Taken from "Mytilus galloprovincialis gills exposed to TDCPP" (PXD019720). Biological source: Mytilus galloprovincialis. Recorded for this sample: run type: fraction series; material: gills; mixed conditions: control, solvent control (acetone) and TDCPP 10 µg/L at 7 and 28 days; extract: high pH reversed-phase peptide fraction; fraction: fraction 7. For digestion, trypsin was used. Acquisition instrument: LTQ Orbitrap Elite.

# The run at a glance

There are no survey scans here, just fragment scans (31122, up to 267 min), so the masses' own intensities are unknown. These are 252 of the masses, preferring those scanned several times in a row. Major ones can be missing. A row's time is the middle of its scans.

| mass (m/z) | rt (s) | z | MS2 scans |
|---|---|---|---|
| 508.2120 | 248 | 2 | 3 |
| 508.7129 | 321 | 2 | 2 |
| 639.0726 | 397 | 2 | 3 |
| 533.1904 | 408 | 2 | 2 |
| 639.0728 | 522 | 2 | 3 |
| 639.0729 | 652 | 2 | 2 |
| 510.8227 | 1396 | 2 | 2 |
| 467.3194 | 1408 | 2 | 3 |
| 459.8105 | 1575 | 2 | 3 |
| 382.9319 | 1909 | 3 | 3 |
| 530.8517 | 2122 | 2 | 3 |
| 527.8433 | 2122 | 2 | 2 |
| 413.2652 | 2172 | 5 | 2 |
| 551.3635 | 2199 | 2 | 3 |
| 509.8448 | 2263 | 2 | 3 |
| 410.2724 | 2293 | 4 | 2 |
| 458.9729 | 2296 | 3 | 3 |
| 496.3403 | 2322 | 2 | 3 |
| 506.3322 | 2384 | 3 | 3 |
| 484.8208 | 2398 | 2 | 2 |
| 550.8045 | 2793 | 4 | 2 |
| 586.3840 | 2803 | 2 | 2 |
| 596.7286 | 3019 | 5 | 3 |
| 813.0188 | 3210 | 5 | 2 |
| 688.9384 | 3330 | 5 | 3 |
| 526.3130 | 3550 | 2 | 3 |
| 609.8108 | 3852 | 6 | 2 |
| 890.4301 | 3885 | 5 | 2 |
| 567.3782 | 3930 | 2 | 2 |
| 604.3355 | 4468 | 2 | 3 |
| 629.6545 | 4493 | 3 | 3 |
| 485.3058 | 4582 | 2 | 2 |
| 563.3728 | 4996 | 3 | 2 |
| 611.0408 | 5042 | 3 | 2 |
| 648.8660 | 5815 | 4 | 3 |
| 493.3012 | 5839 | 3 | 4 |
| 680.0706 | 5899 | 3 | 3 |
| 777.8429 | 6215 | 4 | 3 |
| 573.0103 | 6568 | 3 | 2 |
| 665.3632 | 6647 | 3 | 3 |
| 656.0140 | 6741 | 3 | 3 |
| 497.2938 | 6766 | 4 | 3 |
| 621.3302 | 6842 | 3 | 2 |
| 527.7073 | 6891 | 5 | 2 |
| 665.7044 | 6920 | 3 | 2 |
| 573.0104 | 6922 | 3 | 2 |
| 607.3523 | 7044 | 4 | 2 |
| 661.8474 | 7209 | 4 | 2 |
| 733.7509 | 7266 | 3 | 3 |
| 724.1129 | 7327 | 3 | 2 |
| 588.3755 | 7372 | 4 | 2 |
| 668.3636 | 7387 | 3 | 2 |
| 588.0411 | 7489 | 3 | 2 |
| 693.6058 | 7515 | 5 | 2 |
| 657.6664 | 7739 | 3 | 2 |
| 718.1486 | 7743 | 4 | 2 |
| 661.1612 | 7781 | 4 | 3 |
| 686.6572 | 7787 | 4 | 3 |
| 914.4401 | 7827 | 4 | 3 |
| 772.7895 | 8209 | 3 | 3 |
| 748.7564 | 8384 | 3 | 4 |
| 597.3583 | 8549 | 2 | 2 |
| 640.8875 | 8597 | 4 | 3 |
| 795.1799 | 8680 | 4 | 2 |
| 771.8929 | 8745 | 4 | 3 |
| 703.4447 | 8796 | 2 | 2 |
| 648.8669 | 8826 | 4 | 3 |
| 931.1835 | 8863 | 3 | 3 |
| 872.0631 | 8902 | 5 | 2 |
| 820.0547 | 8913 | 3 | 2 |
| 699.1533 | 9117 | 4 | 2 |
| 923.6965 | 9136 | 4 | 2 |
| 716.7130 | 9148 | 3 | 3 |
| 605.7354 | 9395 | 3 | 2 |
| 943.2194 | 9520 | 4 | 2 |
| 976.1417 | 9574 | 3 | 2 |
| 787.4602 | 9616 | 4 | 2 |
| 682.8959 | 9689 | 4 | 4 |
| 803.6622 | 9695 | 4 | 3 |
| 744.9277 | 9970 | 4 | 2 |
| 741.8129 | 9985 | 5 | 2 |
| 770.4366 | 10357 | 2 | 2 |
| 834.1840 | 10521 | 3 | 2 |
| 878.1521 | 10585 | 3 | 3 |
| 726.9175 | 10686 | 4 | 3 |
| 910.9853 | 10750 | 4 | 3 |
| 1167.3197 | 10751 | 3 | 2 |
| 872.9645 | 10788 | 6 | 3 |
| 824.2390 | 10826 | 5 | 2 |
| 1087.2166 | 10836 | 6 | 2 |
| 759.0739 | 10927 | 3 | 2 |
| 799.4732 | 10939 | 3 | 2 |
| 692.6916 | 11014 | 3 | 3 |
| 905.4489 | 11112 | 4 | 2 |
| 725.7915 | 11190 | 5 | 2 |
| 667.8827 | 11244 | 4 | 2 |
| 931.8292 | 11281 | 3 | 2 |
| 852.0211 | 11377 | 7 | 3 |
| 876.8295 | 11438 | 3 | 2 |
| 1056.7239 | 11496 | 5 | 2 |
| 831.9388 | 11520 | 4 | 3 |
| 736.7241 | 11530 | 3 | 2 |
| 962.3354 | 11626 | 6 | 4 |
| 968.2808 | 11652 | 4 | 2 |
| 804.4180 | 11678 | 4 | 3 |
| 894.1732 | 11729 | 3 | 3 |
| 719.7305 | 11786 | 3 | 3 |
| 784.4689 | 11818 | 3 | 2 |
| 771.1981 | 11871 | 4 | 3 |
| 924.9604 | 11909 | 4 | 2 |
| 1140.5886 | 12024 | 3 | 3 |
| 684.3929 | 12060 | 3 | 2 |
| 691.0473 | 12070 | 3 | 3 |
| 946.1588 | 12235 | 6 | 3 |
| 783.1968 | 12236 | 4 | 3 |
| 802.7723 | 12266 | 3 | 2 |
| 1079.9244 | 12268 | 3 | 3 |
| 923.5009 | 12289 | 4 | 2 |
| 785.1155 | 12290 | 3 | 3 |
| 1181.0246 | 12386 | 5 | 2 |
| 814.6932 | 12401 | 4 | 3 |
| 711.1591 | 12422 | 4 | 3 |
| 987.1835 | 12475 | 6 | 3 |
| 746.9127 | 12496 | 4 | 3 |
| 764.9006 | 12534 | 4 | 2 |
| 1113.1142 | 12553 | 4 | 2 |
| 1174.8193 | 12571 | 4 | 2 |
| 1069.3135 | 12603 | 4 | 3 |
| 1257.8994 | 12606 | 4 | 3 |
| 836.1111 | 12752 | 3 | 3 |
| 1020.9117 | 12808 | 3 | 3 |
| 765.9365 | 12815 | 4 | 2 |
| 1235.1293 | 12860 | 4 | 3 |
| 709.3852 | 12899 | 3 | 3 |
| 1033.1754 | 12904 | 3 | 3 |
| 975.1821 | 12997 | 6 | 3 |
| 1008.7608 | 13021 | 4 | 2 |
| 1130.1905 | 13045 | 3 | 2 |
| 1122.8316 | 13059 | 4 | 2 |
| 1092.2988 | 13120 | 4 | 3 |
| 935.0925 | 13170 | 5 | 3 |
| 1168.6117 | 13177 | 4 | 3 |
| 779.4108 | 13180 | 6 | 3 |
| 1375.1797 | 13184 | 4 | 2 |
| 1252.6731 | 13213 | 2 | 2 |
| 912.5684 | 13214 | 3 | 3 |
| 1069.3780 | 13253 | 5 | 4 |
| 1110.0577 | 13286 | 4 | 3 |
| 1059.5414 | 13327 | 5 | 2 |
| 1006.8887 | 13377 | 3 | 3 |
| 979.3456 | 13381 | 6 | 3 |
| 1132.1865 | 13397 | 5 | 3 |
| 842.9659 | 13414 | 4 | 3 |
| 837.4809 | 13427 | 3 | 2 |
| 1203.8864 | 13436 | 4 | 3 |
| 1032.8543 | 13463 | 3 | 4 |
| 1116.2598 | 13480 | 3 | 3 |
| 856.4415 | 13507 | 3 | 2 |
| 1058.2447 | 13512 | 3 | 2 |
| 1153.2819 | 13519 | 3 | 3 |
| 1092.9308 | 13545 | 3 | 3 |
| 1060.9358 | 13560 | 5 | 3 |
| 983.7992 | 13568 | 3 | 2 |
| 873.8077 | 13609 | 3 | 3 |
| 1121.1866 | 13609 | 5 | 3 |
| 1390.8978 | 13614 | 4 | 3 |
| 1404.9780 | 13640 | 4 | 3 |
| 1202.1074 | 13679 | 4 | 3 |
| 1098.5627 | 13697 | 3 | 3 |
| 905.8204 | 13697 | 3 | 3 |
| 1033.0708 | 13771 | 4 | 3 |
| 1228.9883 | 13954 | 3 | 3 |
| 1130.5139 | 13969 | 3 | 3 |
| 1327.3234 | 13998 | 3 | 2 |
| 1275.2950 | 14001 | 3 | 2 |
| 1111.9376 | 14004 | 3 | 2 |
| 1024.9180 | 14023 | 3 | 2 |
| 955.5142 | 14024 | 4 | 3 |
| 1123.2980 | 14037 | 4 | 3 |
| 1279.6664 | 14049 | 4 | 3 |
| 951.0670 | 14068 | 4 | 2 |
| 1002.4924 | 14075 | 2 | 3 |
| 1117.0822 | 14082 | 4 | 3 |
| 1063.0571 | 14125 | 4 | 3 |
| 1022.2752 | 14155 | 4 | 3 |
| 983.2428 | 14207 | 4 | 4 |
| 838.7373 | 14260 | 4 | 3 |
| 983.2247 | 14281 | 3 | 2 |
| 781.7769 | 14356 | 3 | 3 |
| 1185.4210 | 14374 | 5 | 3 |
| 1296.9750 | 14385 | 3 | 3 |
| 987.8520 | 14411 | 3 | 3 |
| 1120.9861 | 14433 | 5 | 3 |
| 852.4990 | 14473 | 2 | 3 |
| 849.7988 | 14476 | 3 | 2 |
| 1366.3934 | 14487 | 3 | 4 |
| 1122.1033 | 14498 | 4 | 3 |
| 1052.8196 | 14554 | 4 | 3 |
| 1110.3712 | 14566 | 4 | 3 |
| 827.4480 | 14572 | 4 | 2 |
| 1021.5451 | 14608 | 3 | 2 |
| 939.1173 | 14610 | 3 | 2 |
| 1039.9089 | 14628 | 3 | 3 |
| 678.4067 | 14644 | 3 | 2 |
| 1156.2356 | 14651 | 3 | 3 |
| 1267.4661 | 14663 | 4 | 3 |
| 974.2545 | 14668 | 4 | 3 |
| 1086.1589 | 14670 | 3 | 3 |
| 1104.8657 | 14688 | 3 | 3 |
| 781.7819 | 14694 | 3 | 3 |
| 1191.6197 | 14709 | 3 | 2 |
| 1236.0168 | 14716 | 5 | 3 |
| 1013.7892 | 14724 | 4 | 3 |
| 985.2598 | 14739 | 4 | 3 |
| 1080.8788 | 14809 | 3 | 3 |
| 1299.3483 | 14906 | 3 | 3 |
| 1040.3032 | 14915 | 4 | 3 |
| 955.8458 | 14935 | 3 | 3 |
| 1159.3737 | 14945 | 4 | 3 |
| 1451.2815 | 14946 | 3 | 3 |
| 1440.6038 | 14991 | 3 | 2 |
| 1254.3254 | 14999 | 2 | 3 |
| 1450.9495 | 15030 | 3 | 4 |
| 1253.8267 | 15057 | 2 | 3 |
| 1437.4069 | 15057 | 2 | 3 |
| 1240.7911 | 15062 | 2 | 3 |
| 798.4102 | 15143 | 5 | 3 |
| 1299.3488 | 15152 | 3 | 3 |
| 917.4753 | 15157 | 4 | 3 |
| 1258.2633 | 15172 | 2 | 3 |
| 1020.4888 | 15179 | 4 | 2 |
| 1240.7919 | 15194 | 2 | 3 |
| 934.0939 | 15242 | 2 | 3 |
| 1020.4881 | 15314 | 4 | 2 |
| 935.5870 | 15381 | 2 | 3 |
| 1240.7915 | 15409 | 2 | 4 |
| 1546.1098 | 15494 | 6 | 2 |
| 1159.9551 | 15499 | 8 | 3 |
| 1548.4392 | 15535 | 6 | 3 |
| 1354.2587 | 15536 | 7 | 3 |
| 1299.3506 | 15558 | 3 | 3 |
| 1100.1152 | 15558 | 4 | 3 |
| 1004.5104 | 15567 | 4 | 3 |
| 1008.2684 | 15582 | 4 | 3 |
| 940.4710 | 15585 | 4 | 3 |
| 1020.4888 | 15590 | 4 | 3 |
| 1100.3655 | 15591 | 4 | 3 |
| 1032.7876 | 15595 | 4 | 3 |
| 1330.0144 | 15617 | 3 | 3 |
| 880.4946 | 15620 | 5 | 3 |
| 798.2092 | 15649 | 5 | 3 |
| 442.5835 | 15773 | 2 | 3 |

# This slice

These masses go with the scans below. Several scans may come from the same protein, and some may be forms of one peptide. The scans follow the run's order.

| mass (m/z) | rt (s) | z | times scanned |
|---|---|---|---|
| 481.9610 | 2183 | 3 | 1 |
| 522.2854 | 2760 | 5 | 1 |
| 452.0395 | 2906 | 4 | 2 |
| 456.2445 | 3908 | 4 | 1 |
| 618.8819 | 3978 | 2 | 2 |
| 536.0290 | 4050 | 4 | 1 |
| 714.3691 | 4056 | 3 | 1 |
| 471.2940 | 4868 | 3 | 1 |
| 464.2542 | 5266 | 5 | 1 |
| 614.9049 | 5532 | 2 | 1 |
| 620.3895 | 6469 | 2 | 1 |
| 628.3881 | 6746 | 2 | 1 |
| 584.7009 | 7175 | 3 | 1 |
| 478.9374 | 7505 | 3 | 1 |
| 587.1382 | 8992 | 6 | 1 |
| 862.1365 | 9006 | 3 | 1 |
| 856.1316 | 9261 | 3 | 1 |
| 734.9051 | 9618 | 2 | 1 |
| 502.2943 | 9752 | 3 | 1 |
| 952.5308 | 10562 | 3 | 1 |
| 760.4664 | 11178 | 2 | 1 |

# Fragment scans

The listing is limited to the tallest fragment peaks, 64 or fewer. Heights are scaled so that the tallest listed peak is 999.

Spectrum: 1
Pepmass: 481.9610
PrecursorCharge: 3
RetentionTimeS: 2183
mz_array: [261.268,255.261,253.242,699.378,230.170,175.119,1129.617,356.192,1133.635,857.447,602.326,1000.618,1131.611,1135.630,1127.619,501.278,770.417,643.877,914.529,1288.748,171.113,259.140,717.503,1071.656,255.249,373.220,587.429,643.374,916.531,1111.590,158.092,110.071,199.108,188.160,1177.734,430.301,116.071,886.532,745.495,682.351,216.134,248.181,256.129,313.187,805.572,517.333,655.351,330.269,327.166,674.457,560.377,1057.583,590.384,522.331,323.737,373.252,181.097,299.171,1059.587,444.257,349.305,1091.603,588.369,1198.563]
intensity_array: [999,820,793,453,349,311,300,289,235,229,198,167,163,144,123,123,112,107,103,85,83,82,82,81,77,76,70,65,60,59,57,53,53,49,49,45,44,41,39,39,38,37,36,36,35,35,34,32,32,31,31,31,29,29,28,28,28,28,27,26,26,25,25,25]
Sequences that fit:
- (tmt)-K(tmt)SAPTGAPTR (secure)
Identified fragments: 158.092 -> y1-NH3+, 175.119 -> y1+, 230.170 -> whole tag, 256.129 -> internal SAP, 259.140 -> y2-NH3+, 327.166 -> internal APTG, 356.192 -> y3-NH3+, 373.220 -> y3+, 373.252 -> b3++, 444.257 -> y4+, 501.278 -> y5+, 587.429 -> b1+, 602.326 -> y6+, 674.457 -> b2+, 682.351 -> y7-NH3+, 699.378 -> y7+, 717.503 -> a3+, 745.495 -> b3+, 770.417 -> y8+, 857.447 -> y9+, 1000.618 -> b6+, 1071.656 -> b7+

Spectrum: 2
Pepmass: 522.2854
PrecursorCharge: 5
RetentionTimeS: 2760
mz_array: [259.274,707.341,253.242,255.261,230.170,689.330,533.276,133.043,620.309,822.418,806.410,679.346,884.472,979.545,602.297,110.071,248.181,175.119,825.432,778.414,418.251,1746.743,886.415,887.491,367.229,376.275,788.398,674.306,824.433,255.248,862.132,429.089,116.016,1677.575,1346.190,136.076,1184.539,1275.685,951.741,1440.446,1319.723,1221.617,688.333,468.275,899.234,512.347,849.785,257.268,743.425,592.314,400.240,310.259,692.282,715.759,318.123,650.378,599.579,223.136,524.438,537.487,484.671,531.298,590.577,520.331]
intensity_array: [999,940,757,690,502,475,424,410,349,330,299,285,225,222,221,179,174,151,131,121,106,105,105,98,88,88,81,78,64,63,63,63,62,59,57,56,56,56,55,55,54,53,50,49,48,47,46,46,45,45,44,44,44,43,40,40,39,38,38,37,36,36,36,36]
Sequences that fit:
- (tmt)-STDSSVC(cam)PGK(tmt)VK(tmt)TTHC(cam)R (probable)
Identified fragments: 110.071 -> immonium H, 133.043 -> immonium C(cam), 175.119 -> y1+, 230.170 -> whole tag, 318.123 -> y2-NH3+, 400.240 -> b2-H2O+, 418.251 -> b2+, 533.276 -> b3+, 592.314 -> a4+, 602.297 -> b4-H2O+, 620.309 -> b4+, 674.306 -> y5+, 679.346 -> a5+, 689.330 -> b5-H2O+, 707.341 -> b5+, 778.414 -> a6+, 788.398 -> b6-H2O+, 806.410 -> b6+

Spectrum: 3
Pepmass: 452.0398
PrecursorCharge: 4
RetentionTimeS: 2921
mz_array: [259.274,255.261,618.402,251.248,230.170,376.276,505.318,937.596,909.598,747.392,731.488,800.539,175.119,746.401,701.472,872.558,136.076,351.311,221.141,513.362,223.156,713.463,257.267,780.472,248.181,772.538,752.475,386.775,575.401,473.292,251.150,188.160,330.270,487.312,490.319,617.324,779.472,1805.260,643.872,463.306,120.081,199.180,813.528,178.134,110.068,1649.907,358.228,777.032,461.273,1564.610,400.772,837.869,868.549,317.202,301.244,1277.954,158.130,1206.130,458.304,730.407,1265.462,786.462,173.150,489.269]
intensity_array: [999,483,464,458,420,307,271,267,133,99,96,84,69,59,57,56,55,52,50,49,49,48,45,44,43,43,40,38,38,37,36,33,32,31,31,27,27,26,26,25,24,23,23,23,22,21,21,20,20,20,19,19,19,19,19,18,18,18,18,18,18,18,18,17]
Sequences that fit:
- (tmt)-K(tmt)NVHHIIEK(tmt) (secure)
Identified fragments: 230.170 -> whole tag, 376.276 -> y1+, 400.772 -> b3++, 487.312 -> y2-H2O+, 505.318 -> y2+, 618.402 -> y3+, 701.472 -> b2+, 731.488 -> y4+, 772.538 -> a3+, 800.539 -> b3+, 868.549 -> y5+, 909.598 -> a4+, 937.596 -> b4+

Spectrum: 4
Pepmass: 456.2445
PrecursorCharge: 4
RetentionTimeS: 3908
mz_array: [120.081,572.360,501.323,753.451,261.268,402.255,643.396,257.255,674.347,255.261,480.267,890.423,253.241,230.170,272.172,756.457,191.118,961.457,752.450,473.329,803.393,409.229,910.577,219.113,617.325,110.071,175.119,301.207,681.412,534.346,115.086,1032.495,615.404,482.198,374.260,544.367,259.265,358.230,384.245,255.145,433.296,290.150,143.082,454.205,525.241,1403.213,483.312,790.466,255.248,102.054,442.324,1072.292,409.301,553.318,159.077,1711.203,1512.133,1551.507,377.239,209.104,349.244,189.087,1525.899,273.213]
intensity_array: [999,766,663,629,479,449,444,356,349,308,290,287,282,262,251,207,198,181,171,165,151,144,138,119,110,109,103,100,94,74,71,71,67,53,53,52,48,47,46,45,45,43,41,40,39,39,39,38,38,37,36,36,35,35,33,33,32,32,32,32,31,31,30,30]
Sequences that fit:
- (tmt)-ATVAAFAASEGHAHPR (secure)
Identified fragments: 102.054 -> immonium E, 110.071 -> immonium H, 115.086 -> internal AA-CO, 120.081 -> immonium F, 143.082 -> internal AA, 159.077 -> internal AS, 175.119 -> y1+, 191.118 -> internal AF-CO, 209.104 -> internal HA, 219.113 -> internal AF, 230.170 -> whole tag, 255.145 -> y2-NH3+, 272.172 -> y2+, 273.213 -> a1+, 290.150 -> internal AAF, 301.207 -> b1+, 374.260 -> a2+, 384.245 -> b2-H2O+, 402.255 -> b2+, 409.229 -> y3+, 473.329 -> a3+, 480.267 -> y4+, 483.312 -> b3-H2O+, 501.323 -> b3+, 544.367 -> a4+, 572.360 -> b4+, 615.404 -> a5+, 617.325 -> y5+, 643.396 -> b5+, 674.347 -> y6+, 790.466 -> b6+, 803.393 -> y7+, 890.423 -> y8+, 961.457 -> y9+, 1032.495 -> y10+

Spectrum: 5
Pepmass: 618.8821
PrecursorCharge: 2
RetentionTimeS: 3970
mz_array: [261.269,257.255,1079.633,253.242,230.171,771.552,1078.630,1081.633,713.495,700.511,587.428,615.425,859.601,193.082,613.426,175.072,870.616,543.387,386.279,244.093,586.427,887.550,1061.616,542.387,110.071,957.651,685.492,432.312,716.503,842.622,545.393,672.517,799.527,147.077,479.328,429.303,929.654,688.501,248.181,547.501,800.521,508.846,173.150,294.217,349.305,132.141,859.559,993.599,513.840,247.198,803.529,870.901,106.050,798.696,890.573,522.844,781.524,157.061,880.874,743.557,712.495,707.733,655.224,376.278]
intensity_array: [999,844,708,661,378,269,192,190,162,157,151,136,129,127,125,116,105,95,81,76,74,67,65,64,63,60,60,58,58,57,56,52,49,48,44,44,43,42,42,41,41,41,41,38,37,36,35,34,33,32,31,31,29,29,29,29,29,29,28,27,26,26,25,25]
Sequences that fit:
- (tmt)-K(tmt)LAVSSSS (secure)
Identified fragments: 106.050 -> y1+, 175.072 -> y2-H2O+, 193.082 -> y2+, 230.171 -> whole tag, 479.328 -> b5++, 513.840 -> b6-H2O++, 522.844 -> b6++, 587.428 -> b1+, 672.517 -> a2+, 700.511 -> b2+, 743.557 -> a3+, 771.552 -> b3+, 842.622 -> a4+, 870.616 -> b4+, 929.654 -> a5+, 957.651 -> b5+

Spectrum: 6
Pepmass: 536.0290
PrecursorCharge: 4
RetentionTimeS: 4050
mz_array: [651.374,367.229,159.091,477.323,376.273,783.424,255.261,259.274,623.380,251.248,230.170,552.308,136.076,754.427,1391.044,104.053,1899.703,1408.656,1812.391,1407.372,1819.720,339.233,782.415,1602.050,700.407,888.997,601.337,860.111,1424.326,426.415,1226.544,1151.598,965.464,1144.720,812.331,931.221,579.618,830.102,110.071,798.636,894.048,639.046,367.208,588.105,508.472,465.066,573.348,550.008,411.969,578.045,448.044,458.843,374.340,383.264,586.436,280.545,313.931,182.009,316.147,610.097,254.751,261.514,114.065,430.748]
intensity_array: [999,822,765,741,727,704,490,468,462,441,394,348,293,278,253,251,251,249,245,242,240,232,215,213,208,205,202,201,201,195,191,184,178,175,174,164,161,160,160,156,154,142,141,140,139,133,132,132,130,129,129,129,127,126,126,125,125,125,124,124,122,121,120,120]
Sequences that fit:
- (tmt)-HPHVSGEGNWGNYTK(tmt) (probable)
Identified fragments: 110.071 -> immonium H, 136.076 -> immonium Y, 159.091 -> immonium W, 230.170 -> whole tag, 339.233 -> a1+, 367.229 -> b1+, 376.273 -> y1+, 477.323 -> y2+, 573.348 -> a3+, 601.337 -> b3+, 700.407 -> b4+, 754.427 -> y4+

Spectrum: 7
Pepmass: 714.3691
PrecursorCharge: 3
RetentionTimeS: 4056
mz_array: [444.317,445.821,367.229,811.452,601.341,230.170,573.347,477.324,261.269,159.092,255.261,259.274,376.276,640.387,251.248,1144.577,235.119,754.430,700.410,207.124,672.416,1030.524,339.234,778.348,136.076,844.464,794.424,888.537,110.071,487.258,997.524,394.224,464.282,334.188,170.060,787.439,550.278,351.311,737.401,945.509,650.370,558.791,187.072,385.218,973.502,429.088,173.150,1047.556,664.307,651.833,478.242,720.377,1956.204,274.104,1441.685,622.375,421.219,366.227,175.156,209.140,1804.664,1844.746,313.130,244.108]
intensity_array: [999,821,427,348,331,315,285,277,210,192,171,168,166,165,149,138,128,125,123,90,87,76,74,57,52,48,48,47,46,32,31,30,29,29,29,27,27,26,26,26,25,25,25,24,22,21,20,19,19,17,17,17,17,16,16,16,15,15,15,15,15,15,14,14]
The same neutral mass as scan 6, at another charge and at about the same time. Shared peaks include scan 6's b1+, b3+, b4+, y1+, y2+ and y4+.
Sequences that fit:
- (tmt)-HPHVSGEGNWGNYTK(tmt) (secure)
Identified fragments: 110.071 -> immonium H, 136.076 -> immonium Y, 159.092 -> immonium W, 187.072 -> internal GE, 207.124 -> internal PH-CO, 230.170 -> whole tag, 235.119 -> internal PH, 244.108 -> internal WG, 274.104 -> internal SGE, 334.188 -> internal PHV, 339.234 -> a1+, 367.229 -> b1+, 376.276 -> y1+, 385.218 -> b5-H2O++, 394.224 -> b5++, 421.219 -> internal PHVS, 464.282 -> b2+, 477.324 -> y2+, 478.242 -> internal PHVSG, 487.258 -> b7++, 573.347 -> a3+, 601.341 -> b3+, 622.375 -> y3-H2O+, 640.387 -> y3+, 672.416 -> a4+, 700.410 -> b4+, 737.401 -> y4-NH3+, 754.430 -> y4+, 787.439 -> b5+, 794.424 -> y5-NH3+, 811.452 -> y5+, 844.464 -> b6+, 945.509 -> a7+, 973.502 -> b7+, 997.524 -> y6+, 1030.524 -> b8+, 1144.577 -> b9+, 1441.685 -> y11+

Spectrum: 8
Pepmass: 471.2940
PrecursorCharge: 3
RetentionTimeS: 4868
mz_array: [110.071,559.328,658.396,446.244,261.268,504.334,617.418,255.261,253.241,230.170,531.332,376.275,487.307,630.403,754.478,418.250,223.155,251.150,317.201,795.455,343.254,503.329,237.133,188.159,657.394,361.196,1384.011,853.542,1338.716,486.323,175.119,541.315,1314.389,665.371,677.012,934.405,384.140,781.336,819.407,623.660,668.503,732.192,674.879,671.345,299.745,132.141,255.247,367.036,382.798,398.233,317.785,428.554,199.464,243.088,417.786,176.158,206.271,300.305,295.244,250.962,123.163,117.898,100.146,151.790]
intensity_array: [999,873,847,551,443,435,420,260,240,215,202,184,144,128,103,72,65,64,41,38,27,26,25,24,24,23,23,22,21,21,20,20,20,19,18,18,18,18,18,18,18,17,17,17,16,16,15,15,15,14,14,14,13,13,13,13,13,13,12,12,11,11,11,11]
Sequences that fit:
- (tmt)-TEVVHLQK(tmt) (uncertain)
- (tmt)-TEVHVLQK(tmt) (outside chance)
The peaks leave doubt about the order of one residue pair.
Identified fragments, assuming the first: 110.071 -> immonium H, 223.155 -> internal HL-CO, 230.170 -> whole tag, 237.133 -> internal VH, 251.150 -> internal HL, 376.275 -> y1+, 398.233 -> b5++, 486.323 -> y2-H2O+, 487.307 -> y2-NH3+, 504.334 -> y2+, 531.332 -> a3+, 541.315 -> b3-H2O+, 559.328 -> b3+, 617.418 -> y3+, 630.403 -> a4+, 658.396 -> b4+, 754.478 -> y4+, 795.455 -> b5+, 853.542 -> y5+

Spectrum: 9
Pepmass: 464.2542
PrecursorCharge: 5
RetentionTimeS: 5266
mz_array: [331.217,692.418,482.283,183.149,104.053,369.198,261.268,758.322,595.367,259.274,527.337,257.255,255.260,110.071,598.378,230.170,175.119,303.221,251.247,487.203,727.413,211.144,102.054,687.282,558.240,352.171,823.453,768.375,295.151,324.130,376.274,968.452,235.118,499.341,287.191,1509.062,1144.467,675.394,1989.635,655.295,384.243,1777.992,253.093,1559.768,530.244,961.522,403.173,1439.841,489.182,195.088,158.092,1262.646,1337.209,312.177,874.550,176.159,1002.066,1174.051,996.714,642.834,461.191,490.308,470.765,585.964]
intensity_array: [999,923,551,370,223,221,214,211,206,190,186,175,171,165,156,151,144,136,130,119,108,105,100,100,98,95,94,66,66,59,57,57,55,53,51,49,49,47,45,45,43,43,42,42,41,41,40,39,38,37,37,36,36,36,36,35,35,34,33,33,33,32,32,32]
Sequences that fit:
- (tmt)-TPVAEPHHDAPLMPIIGHR (secure)
Identified fragments: 102.054 -> immonium E, 104.053 -> immonium M, 110.071 -> immonium H, 158.092 -> y1-NH3+, 175.119 -> y1+, 183.149 -> internal PL-CO, 195.088 -> internal GH, 211.144 -> internal PL, 230.170 -> whole tag, 235.118 -> internal PH, 253.093 -> internal HD, 295.151 -> y2-NH3+, 303.221 -> a1+, 312.177 -> y2+, 324.130 -> internal HDA, 331.217 -> b1+, 352.171 -> y3-NH3+, 369.198 -> y3+, 461.191 -> internal HHDA, 482.283 -> y4+, 487.203 -> internal PHHD, 499.341 -> a3+, 527.337 -> b3+, 558.240 -> internal PHHDA, 595.367 -> y5+, 598.378 -> b4+, 642.834 -> b10++, 655.295 -> internal PHHDAP, 675.394 -> y6-NH3+, 692.418 -> y6+, 727.413 -> b5+, 823.453 -> y7+, 961.522 -> b7+

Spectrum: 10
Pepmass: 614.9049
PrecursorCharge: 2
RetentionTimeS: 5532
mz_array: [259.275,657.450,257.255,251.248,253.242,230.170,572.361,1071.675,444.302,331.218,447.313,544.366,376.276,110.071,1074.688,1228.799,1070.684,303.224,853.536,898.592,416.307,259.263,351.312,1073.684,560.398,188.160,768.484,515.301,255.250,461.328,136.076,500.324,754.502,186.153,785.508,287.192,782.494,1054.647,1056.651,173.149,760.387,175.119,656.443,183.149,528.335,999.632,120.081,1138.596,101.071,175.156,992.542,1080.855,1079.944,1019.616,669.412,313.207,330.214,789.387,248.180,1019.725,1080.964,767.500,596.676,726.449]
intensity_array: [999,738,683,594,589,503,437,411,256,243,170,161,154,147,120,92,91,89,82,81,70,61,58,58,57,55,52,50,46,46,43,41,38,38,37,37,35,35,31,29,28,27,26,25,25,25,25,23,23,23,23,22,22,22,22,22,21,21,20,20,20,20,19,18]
Sequences that fit:
- (tmt)-TLQPIAK(tmt) (secure)
Identified fragments: 101.071 -> immonium Q, 230.170 -> whole tag, 303.224 -> a1+, 331.218 -> b1+, 376.276 -> y1+, 416.307 -> a2+, 444.302 -> b2+, 447.313 -> y2+, 544.366 -> a3+, 560.398 -> y3+, 572.361 -> b3+, 657.450 -> y4+, 669.412 -> b4+, 754.502 -> a5+, 768.484 -> y5-NH3+, 782.494 -> b5+, 785.508 -> y5+, 853.536 -> b6+, 898.592 -> y6+, 1228.799 -> prec+

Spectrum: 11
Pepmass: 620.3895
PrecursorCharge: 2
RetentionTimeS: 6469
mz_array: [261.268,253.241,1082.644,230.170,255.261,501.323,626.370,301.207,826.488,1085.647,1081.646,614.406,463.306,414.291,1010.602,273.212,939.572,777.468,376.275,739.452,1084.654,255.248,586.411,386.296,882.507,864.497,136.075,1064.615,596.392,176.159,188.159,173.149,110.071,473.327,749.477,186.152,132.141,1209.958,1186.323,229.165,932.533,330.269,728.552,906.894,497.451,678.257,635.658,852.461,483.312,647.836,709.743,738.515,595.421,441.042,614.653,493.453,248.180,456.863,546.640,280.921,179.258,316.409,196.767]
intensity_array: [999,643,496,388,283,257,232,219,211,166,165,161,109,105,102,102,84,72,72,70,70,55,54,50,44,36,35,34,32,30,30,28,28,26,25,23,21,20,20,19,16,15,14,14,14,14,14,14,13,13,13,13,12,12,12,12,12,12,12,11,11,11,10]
Sequences that fit:
- (tmt)-ALSIYSK(tmt) (probable)
Identified fragments: 136.075 -> immonium Y, 230.170 -> whole tag, 273.212 -> a1+, 301.207 -> b1+, 376.275 -> y1+, 386.296 -> a2+, 414.291 -> b2+, 463.306 -> y2+, 473.327 -> a3+, 483.312 -> b3-H2O+, 501.323 -> b3+, 586.411 -> a4+, 596.392 -> b4-H2O+, 614.406 -> b4+, 626.370 -> y3+, 739.452 -> y4+, 749.477 -> a5+, 777.468 -> b5+, 826.488 -> y5+, 864.497 -> b6+, 939.572 -> y6+

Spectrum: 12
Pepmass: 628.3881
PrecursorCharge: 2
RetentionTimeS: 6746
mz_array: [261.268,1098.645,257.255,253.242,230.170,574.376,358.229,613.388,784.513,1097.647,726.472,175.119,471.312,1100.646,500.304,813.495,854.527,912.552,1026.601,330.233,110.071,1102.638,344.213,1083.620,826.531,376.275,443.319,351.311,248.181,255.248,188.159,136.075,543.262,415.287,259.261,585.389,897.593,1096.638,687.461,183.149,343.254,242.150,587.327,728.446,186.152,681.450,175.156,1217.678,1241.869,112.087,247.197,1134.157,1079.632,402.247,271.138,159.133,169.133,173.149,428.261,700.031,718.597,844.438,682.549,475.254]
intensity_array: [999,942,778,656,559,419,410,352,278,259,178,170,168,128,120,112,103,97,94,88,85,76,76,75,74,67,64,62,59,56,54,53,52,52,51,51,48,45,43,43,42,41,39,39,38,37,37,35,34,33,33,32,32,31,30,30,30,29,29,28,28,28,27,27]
Sequences that fit:
- (tmt)-NVGLIQLNR (probable)
Identified fragments: 112.087 -> immonium R-NH3, 175.119 -> y1+, 230.170 -> whole tag, 344.213 -> b1+, 402.247 -> y3+, 415.287 -> a2+, 500.304 -> b3+, 585.389 -> a4+, 613.388 -> b4+, 726.472 -> b5+, 813.495 -> y7+, 826.531 -> a6+, 854.527 -> b6+

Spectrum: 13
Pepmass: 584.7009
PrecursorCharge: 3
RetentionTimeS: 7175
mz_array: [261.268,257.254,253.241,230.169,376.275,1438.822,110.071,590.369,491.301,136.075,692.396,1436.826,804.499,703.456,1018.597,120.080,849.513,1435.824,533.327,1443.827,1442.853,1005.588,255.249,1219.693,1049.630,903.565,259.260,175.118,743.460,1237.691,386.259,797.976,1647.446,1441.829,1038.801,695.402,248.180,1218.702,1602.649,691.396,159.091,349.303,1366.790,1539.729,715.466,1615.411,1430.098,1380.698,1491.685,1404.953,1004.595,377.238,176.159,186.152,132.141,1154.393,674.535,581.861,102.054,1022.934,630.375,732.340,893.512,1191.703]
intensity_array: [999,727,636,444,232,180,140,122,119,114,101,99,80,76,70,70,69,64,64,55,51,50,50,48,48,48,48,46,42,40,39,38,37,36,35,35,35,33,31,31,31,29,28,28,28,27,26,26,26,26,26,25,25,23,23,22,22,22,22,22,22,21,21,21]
Sequences that fit:
- (tmt)-FK(tmt)DVTLVDK(tmt) (secure)
Identified fragments: 120.080 -> immonium F, 230.169 -> whole tag, 376.275 -> y1+, 377.238 -> b1+, 491.301 -> y2+, 581.861 -> b6++, 590.369 -> y3+, 703.456 -> y4+, 804.499 -> y5+, 849.513 -> b3+, 903.565 -> y6+, 1018.597 -> y7+, 1049.630 -> b5+

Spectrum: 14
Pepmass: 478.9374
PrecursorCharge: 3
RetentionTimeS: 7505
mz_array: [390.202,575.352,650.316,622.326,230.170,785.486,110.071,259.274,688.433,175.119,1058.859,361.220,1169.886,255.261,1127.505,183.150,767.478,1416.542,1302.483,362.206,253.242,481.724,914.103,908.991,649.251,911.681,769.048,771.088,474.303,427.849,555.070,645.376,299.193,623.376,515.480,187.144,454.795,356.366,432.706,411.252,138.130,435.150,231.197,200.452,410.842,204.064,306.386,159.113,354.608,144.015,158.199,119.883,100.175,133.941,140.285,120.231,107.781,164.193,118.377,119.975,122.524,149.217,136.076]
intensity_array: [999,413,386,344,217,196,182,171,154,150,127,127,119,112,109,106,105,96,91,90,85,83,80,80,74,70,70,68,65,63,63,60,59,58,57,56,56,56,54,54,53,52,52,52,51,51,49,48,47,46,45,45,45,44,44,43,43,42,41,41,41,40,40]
Sequences that fit:
- (tmt)-C(cam)PYPLTISVR (secure)
Identified fragments: 136.076 -> immonium Y, 175.119 -> y1+, 230.170 -> whole tag, 361.220 -> y3+, 362.206 -> a1+, 390.202 -> b1+, 474.303 -> y4+, 575.352 -> y5+, 622.326 -> a3+, 650.316 -> b3+, 688.433 -> y6+, 767.478 -> y7-H2O+, 785.486 -> y7+

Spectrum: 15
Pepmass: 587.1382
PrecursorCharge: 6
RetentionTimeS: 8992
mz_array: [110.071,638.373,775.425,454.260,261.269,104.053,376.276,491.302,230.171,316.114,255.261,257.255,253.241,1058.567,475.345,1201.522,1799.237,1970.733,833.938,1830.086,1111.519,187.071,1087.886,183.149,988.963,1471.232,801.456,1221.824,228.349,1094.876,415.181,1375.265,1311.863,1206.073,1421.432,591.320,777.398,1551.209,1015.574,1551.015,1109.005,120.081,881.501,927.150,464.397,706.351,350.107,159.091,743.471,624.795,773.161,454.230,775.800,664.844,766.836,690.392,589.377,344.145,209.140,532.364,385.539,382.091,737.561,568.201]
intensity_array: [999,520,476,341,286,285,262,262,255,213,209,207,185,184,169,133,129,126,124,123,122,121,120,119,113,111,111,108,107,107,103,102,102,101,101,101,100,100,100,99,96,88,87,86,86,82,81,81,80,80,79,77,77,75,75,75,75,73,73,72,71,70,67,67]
Sequences that fit:
- (tmt)-SHHVAFSAELTHPIENMVADEVVHFDK(tmt) (probable)
Identified fragments: 104.053 -> immonium M, 110.071 -> immonium H, 120.081 -> immonium F, 230.171 -> whole tag, 316.114 -> internal ADE, 344.145 -> internal DEV, 376.276 -> y1+, 415.181 -> internal VADE, 454.230 -> internal PIEN, 454.260 -> b2+, 491.302 -> y2+, 591.320 -> b3+, 638.373 -> y3+, 690.392 -> b4+, 775.425 -> y4+

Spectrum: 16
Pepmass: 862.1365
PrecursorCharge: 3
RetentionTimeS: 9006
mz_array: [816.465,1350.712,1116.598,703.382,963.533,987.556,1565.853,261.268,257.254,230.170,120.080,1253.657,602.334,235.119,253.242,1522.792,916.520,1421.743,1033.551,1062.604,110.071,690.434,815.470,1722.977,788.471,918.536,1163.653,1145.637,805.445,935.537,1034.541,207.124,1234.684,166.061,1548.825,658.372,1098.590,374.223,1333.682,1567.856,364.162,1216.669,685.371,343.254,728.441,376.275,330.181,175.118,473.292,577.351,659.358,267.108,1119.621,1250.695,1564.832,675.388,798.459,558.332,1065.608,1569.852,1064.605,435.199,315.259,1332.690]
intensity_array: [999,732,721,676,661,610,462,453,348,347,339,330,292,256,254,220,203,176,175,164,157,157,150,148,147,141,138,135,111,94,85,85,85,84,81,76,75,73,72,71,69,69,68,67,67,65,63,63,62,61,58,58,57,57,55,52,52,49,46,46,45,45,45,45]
Sequences that fit:
- (tmt)-ISGDTIFVTAPHEATSGIIGVNR (secure)
Identified fragments: 110.071 -> immonium H, 120.080 -> immonium F, 175.118 -> y1+, 207.124 -> internal PH-CO, 230.170 -> whole tag, 235.119 -> internal PH, 267.108 -> internal HE, 315.259 -> a1+, 343.254 -> b1+, 364.162 -> internal PHE, 435.199 -> internal APHE, 558.332 -> y5+, 602.334 -> b4+, 675.388 -> a5+, 685.371 -> b5-H2O+, 703.382 -> b5+, 728.441 -> y7+, 788.471 -> a6+, 798.459 -> b6-H2O+, 815.470 -> y8+, 816.465 -> b6+, 916.520 -> y9+, 935.537 -> a7+, 963.533 -> b7+, 987.556 -> y10+, 1062.604 -> b8+, 1098.590 -> y11-H2O+, 1116.598 -> y11+, 1145.637 -> b9-H2O+, 1163.653 -> b9+, 1216.669 -> b10-H2O+, 1234.684 -> b10+, 1253.657 -> y12+, 1332.690 -> y13-H2O+, 1333.682 -> y13-NH3+, 1350.712 -> y13+, 1421.743 -> y14+, 1522.792 -> y15+
Apparently also in the isolation window: (tmt)-GSVGQFLDLSNK(tmt)/2 at m/z 861.99, with 374.223 -> b2+, 376.275 -> y1+, 473.292 -> b3+, 577.351 -> y3+, 658.372 -> b5+, 690.434 -> y4+, 805.445 -> b6+, 1033.551 -> b8+, 1065.608 -> y7+, 1250.695 -> y9+

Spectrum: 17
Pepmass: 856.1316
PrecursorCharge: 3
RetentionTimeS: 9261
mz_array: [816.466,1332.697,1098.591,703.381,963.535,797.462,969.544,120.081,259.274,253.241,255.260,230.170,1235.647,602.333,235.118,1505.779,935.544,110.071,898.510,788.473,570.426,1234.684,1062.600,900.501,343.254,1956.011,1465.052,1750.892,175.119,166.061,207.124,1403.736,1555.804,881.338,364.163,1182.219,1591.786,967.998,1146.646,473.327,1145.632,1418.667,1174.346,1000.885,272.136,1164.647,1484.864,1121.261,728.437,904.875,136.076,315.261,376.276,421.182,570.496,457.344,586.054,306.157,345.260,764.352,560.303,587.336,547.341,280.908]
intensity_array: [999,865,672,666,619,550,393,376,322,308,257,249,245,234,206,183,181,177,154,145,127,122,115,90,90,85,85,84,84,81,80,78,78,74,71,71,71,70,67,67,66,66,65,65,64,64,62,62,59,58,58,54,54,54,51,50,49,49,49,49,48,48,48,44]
Against scan 16, the neutral mass is about 18.01 Da lighter. Recurring here: scan 16's b4+, b5+, b6+, b7+, b8+, b10+, y1+ and y7+. Shifted by that mass: scan 16's y8+ to 797.462, y9+ to 898.510, y10+ to 969.544, y11+ to 1098.591, y12+ to 1235.647.
Sequences that fit:
- (tmt)-ISGDTIFVTAPHEATS(-h2o)GIIGVNR (probable)
Identified fragments: 110.071 -> immonium H, 120.081 -> immonium F, 175.119 -> y1+, 207.124 -> internal PH-CO, 230.170 -> whole tag, 235.118 -> internal PH, 272.136 -> y2-NH3+, 306.157 -> internal APH, 315.261 -> a1+, 343.254 -> b1+, 364.163 -> internal PHE, 602.333 -> b4+, 703.381 -> b5+, 728.437 -> y7+, 788.473 -> a6+, 797.462 -> y8+, 816.466 -> b6+, 898.510 -> y9+, 935.544 -> a7+, 963.535 -> b7+, 969.544 -> y10+, 1062.600 -> b8+, 1098.591 -> y11+, 1145.632 -> b9-H2O+, 1146.646 -> b9-H2O+ 13C, 1234.684 -> b10+, 1235.647 -> y12+, 1332.697 -> y13+, 1403.736 -> y14+

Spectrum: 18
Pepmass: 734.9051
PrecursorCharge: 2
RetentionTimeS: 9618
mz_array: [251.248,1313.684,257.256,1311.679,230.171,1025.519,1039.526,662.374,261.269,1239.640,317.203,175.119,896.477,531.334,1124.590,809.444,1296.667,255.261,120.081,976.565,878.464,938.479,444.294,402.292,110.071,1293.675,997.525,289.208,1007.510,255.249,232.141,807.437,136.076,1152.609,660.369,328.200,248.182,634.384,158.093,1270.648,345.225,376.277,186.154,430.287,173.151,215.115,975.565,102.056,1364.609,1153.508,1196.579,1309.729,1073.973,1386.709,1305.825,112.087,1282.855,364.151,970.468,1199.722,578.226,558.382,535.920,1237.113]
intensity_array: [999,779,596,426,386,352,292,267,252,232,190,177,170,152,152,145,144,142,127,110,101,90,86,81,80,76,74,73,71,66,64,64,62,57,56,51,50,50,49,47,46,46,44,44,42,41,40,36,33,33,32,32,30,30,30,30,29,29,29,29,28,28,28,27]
Sequences that fit:
- (tmt)-SITMFSEVIGR (favoured)
Identified fragments: 102.056 -> immonium E, 112.087 -> immonium R-NH3, 120.081 -> immonium F, 158.093 -> y1-NH3+, 175.119 -> y1+, 215.115 -> y2-NH3+, 230.171 -> whole tag, 232.141 -> y2+, 289.208 -> a1+, 317.203 -> b1+, 328.200 -> y3-NH3+, 345.225 -> y3+, 364.151 -> internal FSE, 402.292 -> a2+, 430.287 -> b2+, 444.294 -> y4+, 531.334 -> b3+, 634.384 -> a4+, 660.369 -> y6+, 662.374 -> b4+, 807.437 -> y7+, 809.444 -> b5+, 878.464 -> b6-H2O+, 896.477 -> b6+, 938.479 -> y8+, 997.525 -> a7+, 1007.510 -> b7-H2O+, 1025.519 -> b7+, 1039.526 -> y9+, 1124.590 -> b8+, 1152.609 -> y10+

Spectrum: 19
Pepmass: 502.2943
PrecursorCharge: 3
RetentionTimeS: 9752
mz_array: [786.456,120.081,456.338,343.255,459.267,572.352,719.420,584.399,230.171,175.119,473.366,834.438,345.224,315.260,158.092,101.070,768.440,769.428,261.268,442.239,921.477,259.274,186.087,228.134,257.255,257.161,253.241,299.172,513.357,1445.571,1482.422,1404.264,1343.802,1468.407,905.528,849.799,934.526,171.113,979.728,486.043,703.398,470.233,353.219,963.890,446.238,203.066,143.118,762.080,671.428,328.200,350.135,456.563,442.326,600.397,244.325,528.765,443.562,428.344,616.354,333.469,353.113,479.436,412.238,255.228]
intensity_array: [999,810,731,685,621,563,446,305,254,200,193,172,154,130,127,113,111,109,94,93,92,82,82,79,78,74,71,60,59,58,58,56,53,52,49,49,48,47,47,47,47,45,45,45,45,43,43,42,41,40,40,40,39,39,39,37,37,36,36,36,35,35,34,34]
Sequences that fit:
- (tmt)-ILQSDFLNAVR (secure)
Identified fragments: 101.070 -> immonium Q, 120.081 -> immonium F, 143.118 -> internal AV-CO, 158.092 -> y1-NH3+, 171.113 -> internal AV, 175.119 -> y1+, 186.087 -> internal NA, 203.066 -> internal SD, 228.134 -> internal LN, 230.171 -> whole tag, 257.161 -> y2-NH3+, 299.172 -> internal LNA, 315.260 -> a1+, 328.200 -> y3-NH3+, 343.255 -> b1+, 345.224 -> y3+, 350.135 -> internal SDF, 428.344 -> a2+, 442.239 -> y4-NH3+, 446.238 -> internal FLNA, 456.338 -> b2+, 459.267 -> y4+, 572.352 -> y5+, 584.399 -> b3+, 671.428 -> b4+, 719.420 -> y6+, 768.440 -> b5-H2O+, 769.428 -> b5-NH3+, 786.456 -> b5+, 921.477 -> y8+

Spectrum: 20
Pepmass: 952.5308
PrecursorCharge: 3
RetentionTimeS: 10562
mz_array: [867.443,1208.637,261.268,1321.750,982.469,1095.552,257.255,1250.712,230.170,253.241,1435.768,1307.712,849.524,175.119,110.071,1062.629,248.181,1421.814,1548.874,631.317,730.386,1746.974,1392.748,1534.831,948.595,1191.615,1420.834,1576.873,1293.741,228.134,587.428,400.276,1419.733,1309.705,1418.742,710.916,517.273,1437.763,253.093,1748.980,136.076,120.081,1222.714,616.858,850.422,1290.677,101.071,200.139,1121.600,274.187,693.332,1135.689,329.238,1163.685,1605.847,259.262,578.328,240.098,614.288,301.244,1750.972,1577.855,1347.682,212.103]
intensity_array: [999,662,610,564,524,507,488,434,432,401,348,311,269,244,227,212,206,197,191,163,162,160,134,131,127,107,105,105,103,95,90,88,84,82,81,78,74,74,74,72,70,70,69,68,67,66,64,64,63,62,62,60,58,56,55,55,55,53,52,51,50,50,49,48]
Sequences that fit:
- (tmt)-K(tmt)FDVNTSAVQVLIDHVNNLDR (secure)
Identified fragments: 101.071 -> immonium Q, 110.071 -> immonium H, 120.081 -> immonium F, 175.119 -> y1+, 200.139 -> internal VQ-CO, 228.134 -> internal VQ, 230.170 -> whole tag, 253.093 -> internal DH, 517.273 -> y4+, 587.428 -> b1+, 614.288 -> y5-NH3+, 616.858 -> b7-H2O++, 631.317 -> y5+, 710.916 -> b9++, 730.386 -> y6+, 849.524 -> b3+, 850.422 -> y7-NH3+, 867.443 -> y7+, 948.595 -> b4+, 982.469 -> y8+, 1062.629 -> b5+, 1095.552 -> y9+, 1135.689 -> a6+, 1163.685 -> b6+, 1191.615 -> y10-NH3+, 1208.637 -> y10+, 1222.714 -> a7+, 1250.712 -> b7+, 1290.677 -> y11-NH3+, 1307.712 -> y11+, 1321.750 -> b8+, 1418.742 -> y12-NH3+, 1420.834 -> b9+, 1435.768 -> y12+, 1534.831 -> y13+, 1548.874 -> b10+

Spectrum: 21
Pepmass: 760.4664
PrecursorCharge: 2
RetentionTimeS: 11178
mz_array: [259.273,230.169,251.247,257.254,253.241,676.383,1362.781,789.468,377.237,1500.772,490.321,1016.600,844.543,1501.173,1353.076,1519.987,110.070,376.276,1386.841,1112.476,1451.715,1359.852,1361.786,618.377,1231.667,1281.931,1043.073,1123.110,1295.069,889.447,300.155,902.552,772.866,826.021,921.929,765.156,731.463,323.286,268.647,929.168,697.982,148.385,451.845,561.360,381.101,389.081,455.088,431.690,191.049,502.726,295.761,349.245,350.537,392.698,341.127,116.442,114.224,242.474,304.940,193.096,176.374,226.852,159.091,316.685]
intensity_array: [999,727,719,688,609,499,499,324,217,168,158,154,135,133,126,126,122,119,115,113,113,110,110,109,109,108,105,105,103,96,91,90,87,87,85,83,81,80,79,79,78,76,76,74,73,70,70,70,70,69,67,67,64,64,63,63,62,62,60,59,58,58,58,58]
Sequences that fit:
- (tmt)-FLADLLNQK(tmt) (secure)
Identified fragments: 230.169 -> whole tag, 349.245 -> a1+, 376.276 -> y1+, 377.237 -> b1+, 490.321 -> b2+, 561.360 -> b3+, 618.377 -> y3+, 676.383 -> b4+, 731.463 -> y4+, 789.468 -> b5+, 844.543 -> y5+, 902.552 -> b6+, 1016.600 -> b7+

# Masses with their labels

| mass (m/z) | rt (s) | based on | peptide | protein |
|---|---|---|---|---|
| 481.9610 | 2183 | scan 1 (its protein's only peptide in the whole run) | (tmt)-K(tmt)SAPTGAPTR | Chromo domain-containing protein (A0A8B6CJE0) (rests on one peptide) |
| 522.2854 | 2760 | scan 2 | (tmt)-STDSSVC(cam)PGK(tmt)VK(tmt)TTHC(cam)R | SUEL-type lectin domain-containing protein (A0A8B6CG91) |
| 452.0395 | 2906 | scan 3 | (tmt)-K(tmt)NVHHIIEK(tmt) | C1q domain-containing protein (A0A8B6BRR3) |
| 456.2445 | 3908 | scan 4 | (tmt)-ATVAAFAASEGHAHPR | Protein lin-7 homolog (A0A8B6GKF6) |
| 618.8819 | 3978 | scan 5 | (tmt)-K(tmt)LAVSSSS | Protein transport protein SEC23 (A0A8B6BZ28) |
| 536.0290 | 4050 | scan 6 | (tmt)-HPHVSGEGNWGNYTK(tmt) | Uncharacterized protein (A0A8B6H837) |
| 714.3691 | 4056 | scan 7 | (tmt)-HPHVSGEGNWGNYTK(tmt) | Uncharacterized protein (A0A8B6H837) |
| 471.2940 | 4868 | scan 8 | (tmt)-TEVVHLQK(tmt) (uncertain) | - |
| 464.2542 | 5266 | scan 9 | (tmt)-TPVAEPHHDAPLMPIIGHR | C1q domain-containing protein (A0A8B6BRR3) |
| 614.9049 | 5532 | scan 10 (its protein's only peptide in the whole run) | (tmt)-TLQPIAK(tmt) | Uncharacterized protein (A0A8B6F785) (rests on one peptide) |
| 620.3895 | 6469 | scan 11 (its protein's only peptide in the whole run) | (tmt)-ALSIYSK(tmt) | Thiaminase-2/PQQC domain-containing protein (A0A3L5TT42) (rests on one peptide) |
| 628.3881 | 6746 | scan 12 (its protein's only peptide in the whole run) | (tmt)-NVGLIQLNR | Enoyl-CoA hydratase (A0A8B6H4R2) (rests on one peptide) |
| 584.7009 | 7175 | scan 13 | (tmt)-FK(tmt)DVTLVDK(tmt) | serine--tRNA ligase (A0A8B6DXE5) |
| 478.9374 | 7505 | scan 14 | (tmt)-C(cam)PYPLTISVR | SUEL-type lectin domain-containing protein (A0A8B6CG91) |
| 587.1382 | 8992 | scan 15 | (tmt)-SHHVAFSAELTHPIENMVADEVVHFDK(tmt) | C1q domain-containing protein (A0A8B6BRR3) |
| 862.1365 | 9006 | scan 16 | (tmt)-ISGDTIFVTAPHEATSGIIGVNR | Clathrin heavy chain (A0A8B6GYC9) |
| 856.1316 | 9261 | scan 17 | (tmt)-ISGDTIFVTAPHEATS(-h2o)GIIGVNR | Clathrin heavy chain (A0A8B6GYC9) |
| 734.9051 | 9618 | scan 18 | (tmt)-SITMFSEVIGR (uncertain) | - |
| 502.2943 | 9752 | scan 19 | (tmt)-ILQSDFLNAVR | Protein lin-7 homolog (A0A8B6GKF6) |
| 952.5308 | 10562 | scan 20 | (tmt)-K(tmt)FDVNTSAVQVLIDHVNNLDR | Clathrin heavy chain (A0A8B6GYC9) |
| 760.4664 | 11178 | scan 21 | (tmt)-FLADLLNQK(tmt) | serine--tRNA ligase (A0A8B6DXE5) |

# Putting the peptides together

- Scans 2 and 14: 2 peptides of SUEL-type lectin domain-containing protein (MGAL_10B065918, A0A8B6CG91). These scans cover residues 36-45 and 52-68 of its 125 residues.
- Scans 3, 9 and 15: 3 peptides of C1q domain-containing protein (MGAL_10B068460, A0A8B6BRR3). These scans cover residues 24-42, 61-69 and 100-126 of its 231 residues.
- Scans 4 and 19: 2 peptides of Protein lin-7 homolog (MGAL_10B090733, A0A8B6GKF6). These scans cover residues 42-52 and 78-93 of its 198 residues.
- Scans 13 and 21: 2 peptides of serine--tRNA ligase (MGAL_10B017460, A0A8B6DXE5). These scans cover residues 27-35 and 48-56 of its 511 residues.
- Scans 16, 17 and 20: 2 peptides of Clathrin heavy chain (MGAL_10B026917, A0A8B6GYC9). These scans cover residues 304-326 and 1080-1100 of its 1681 residues.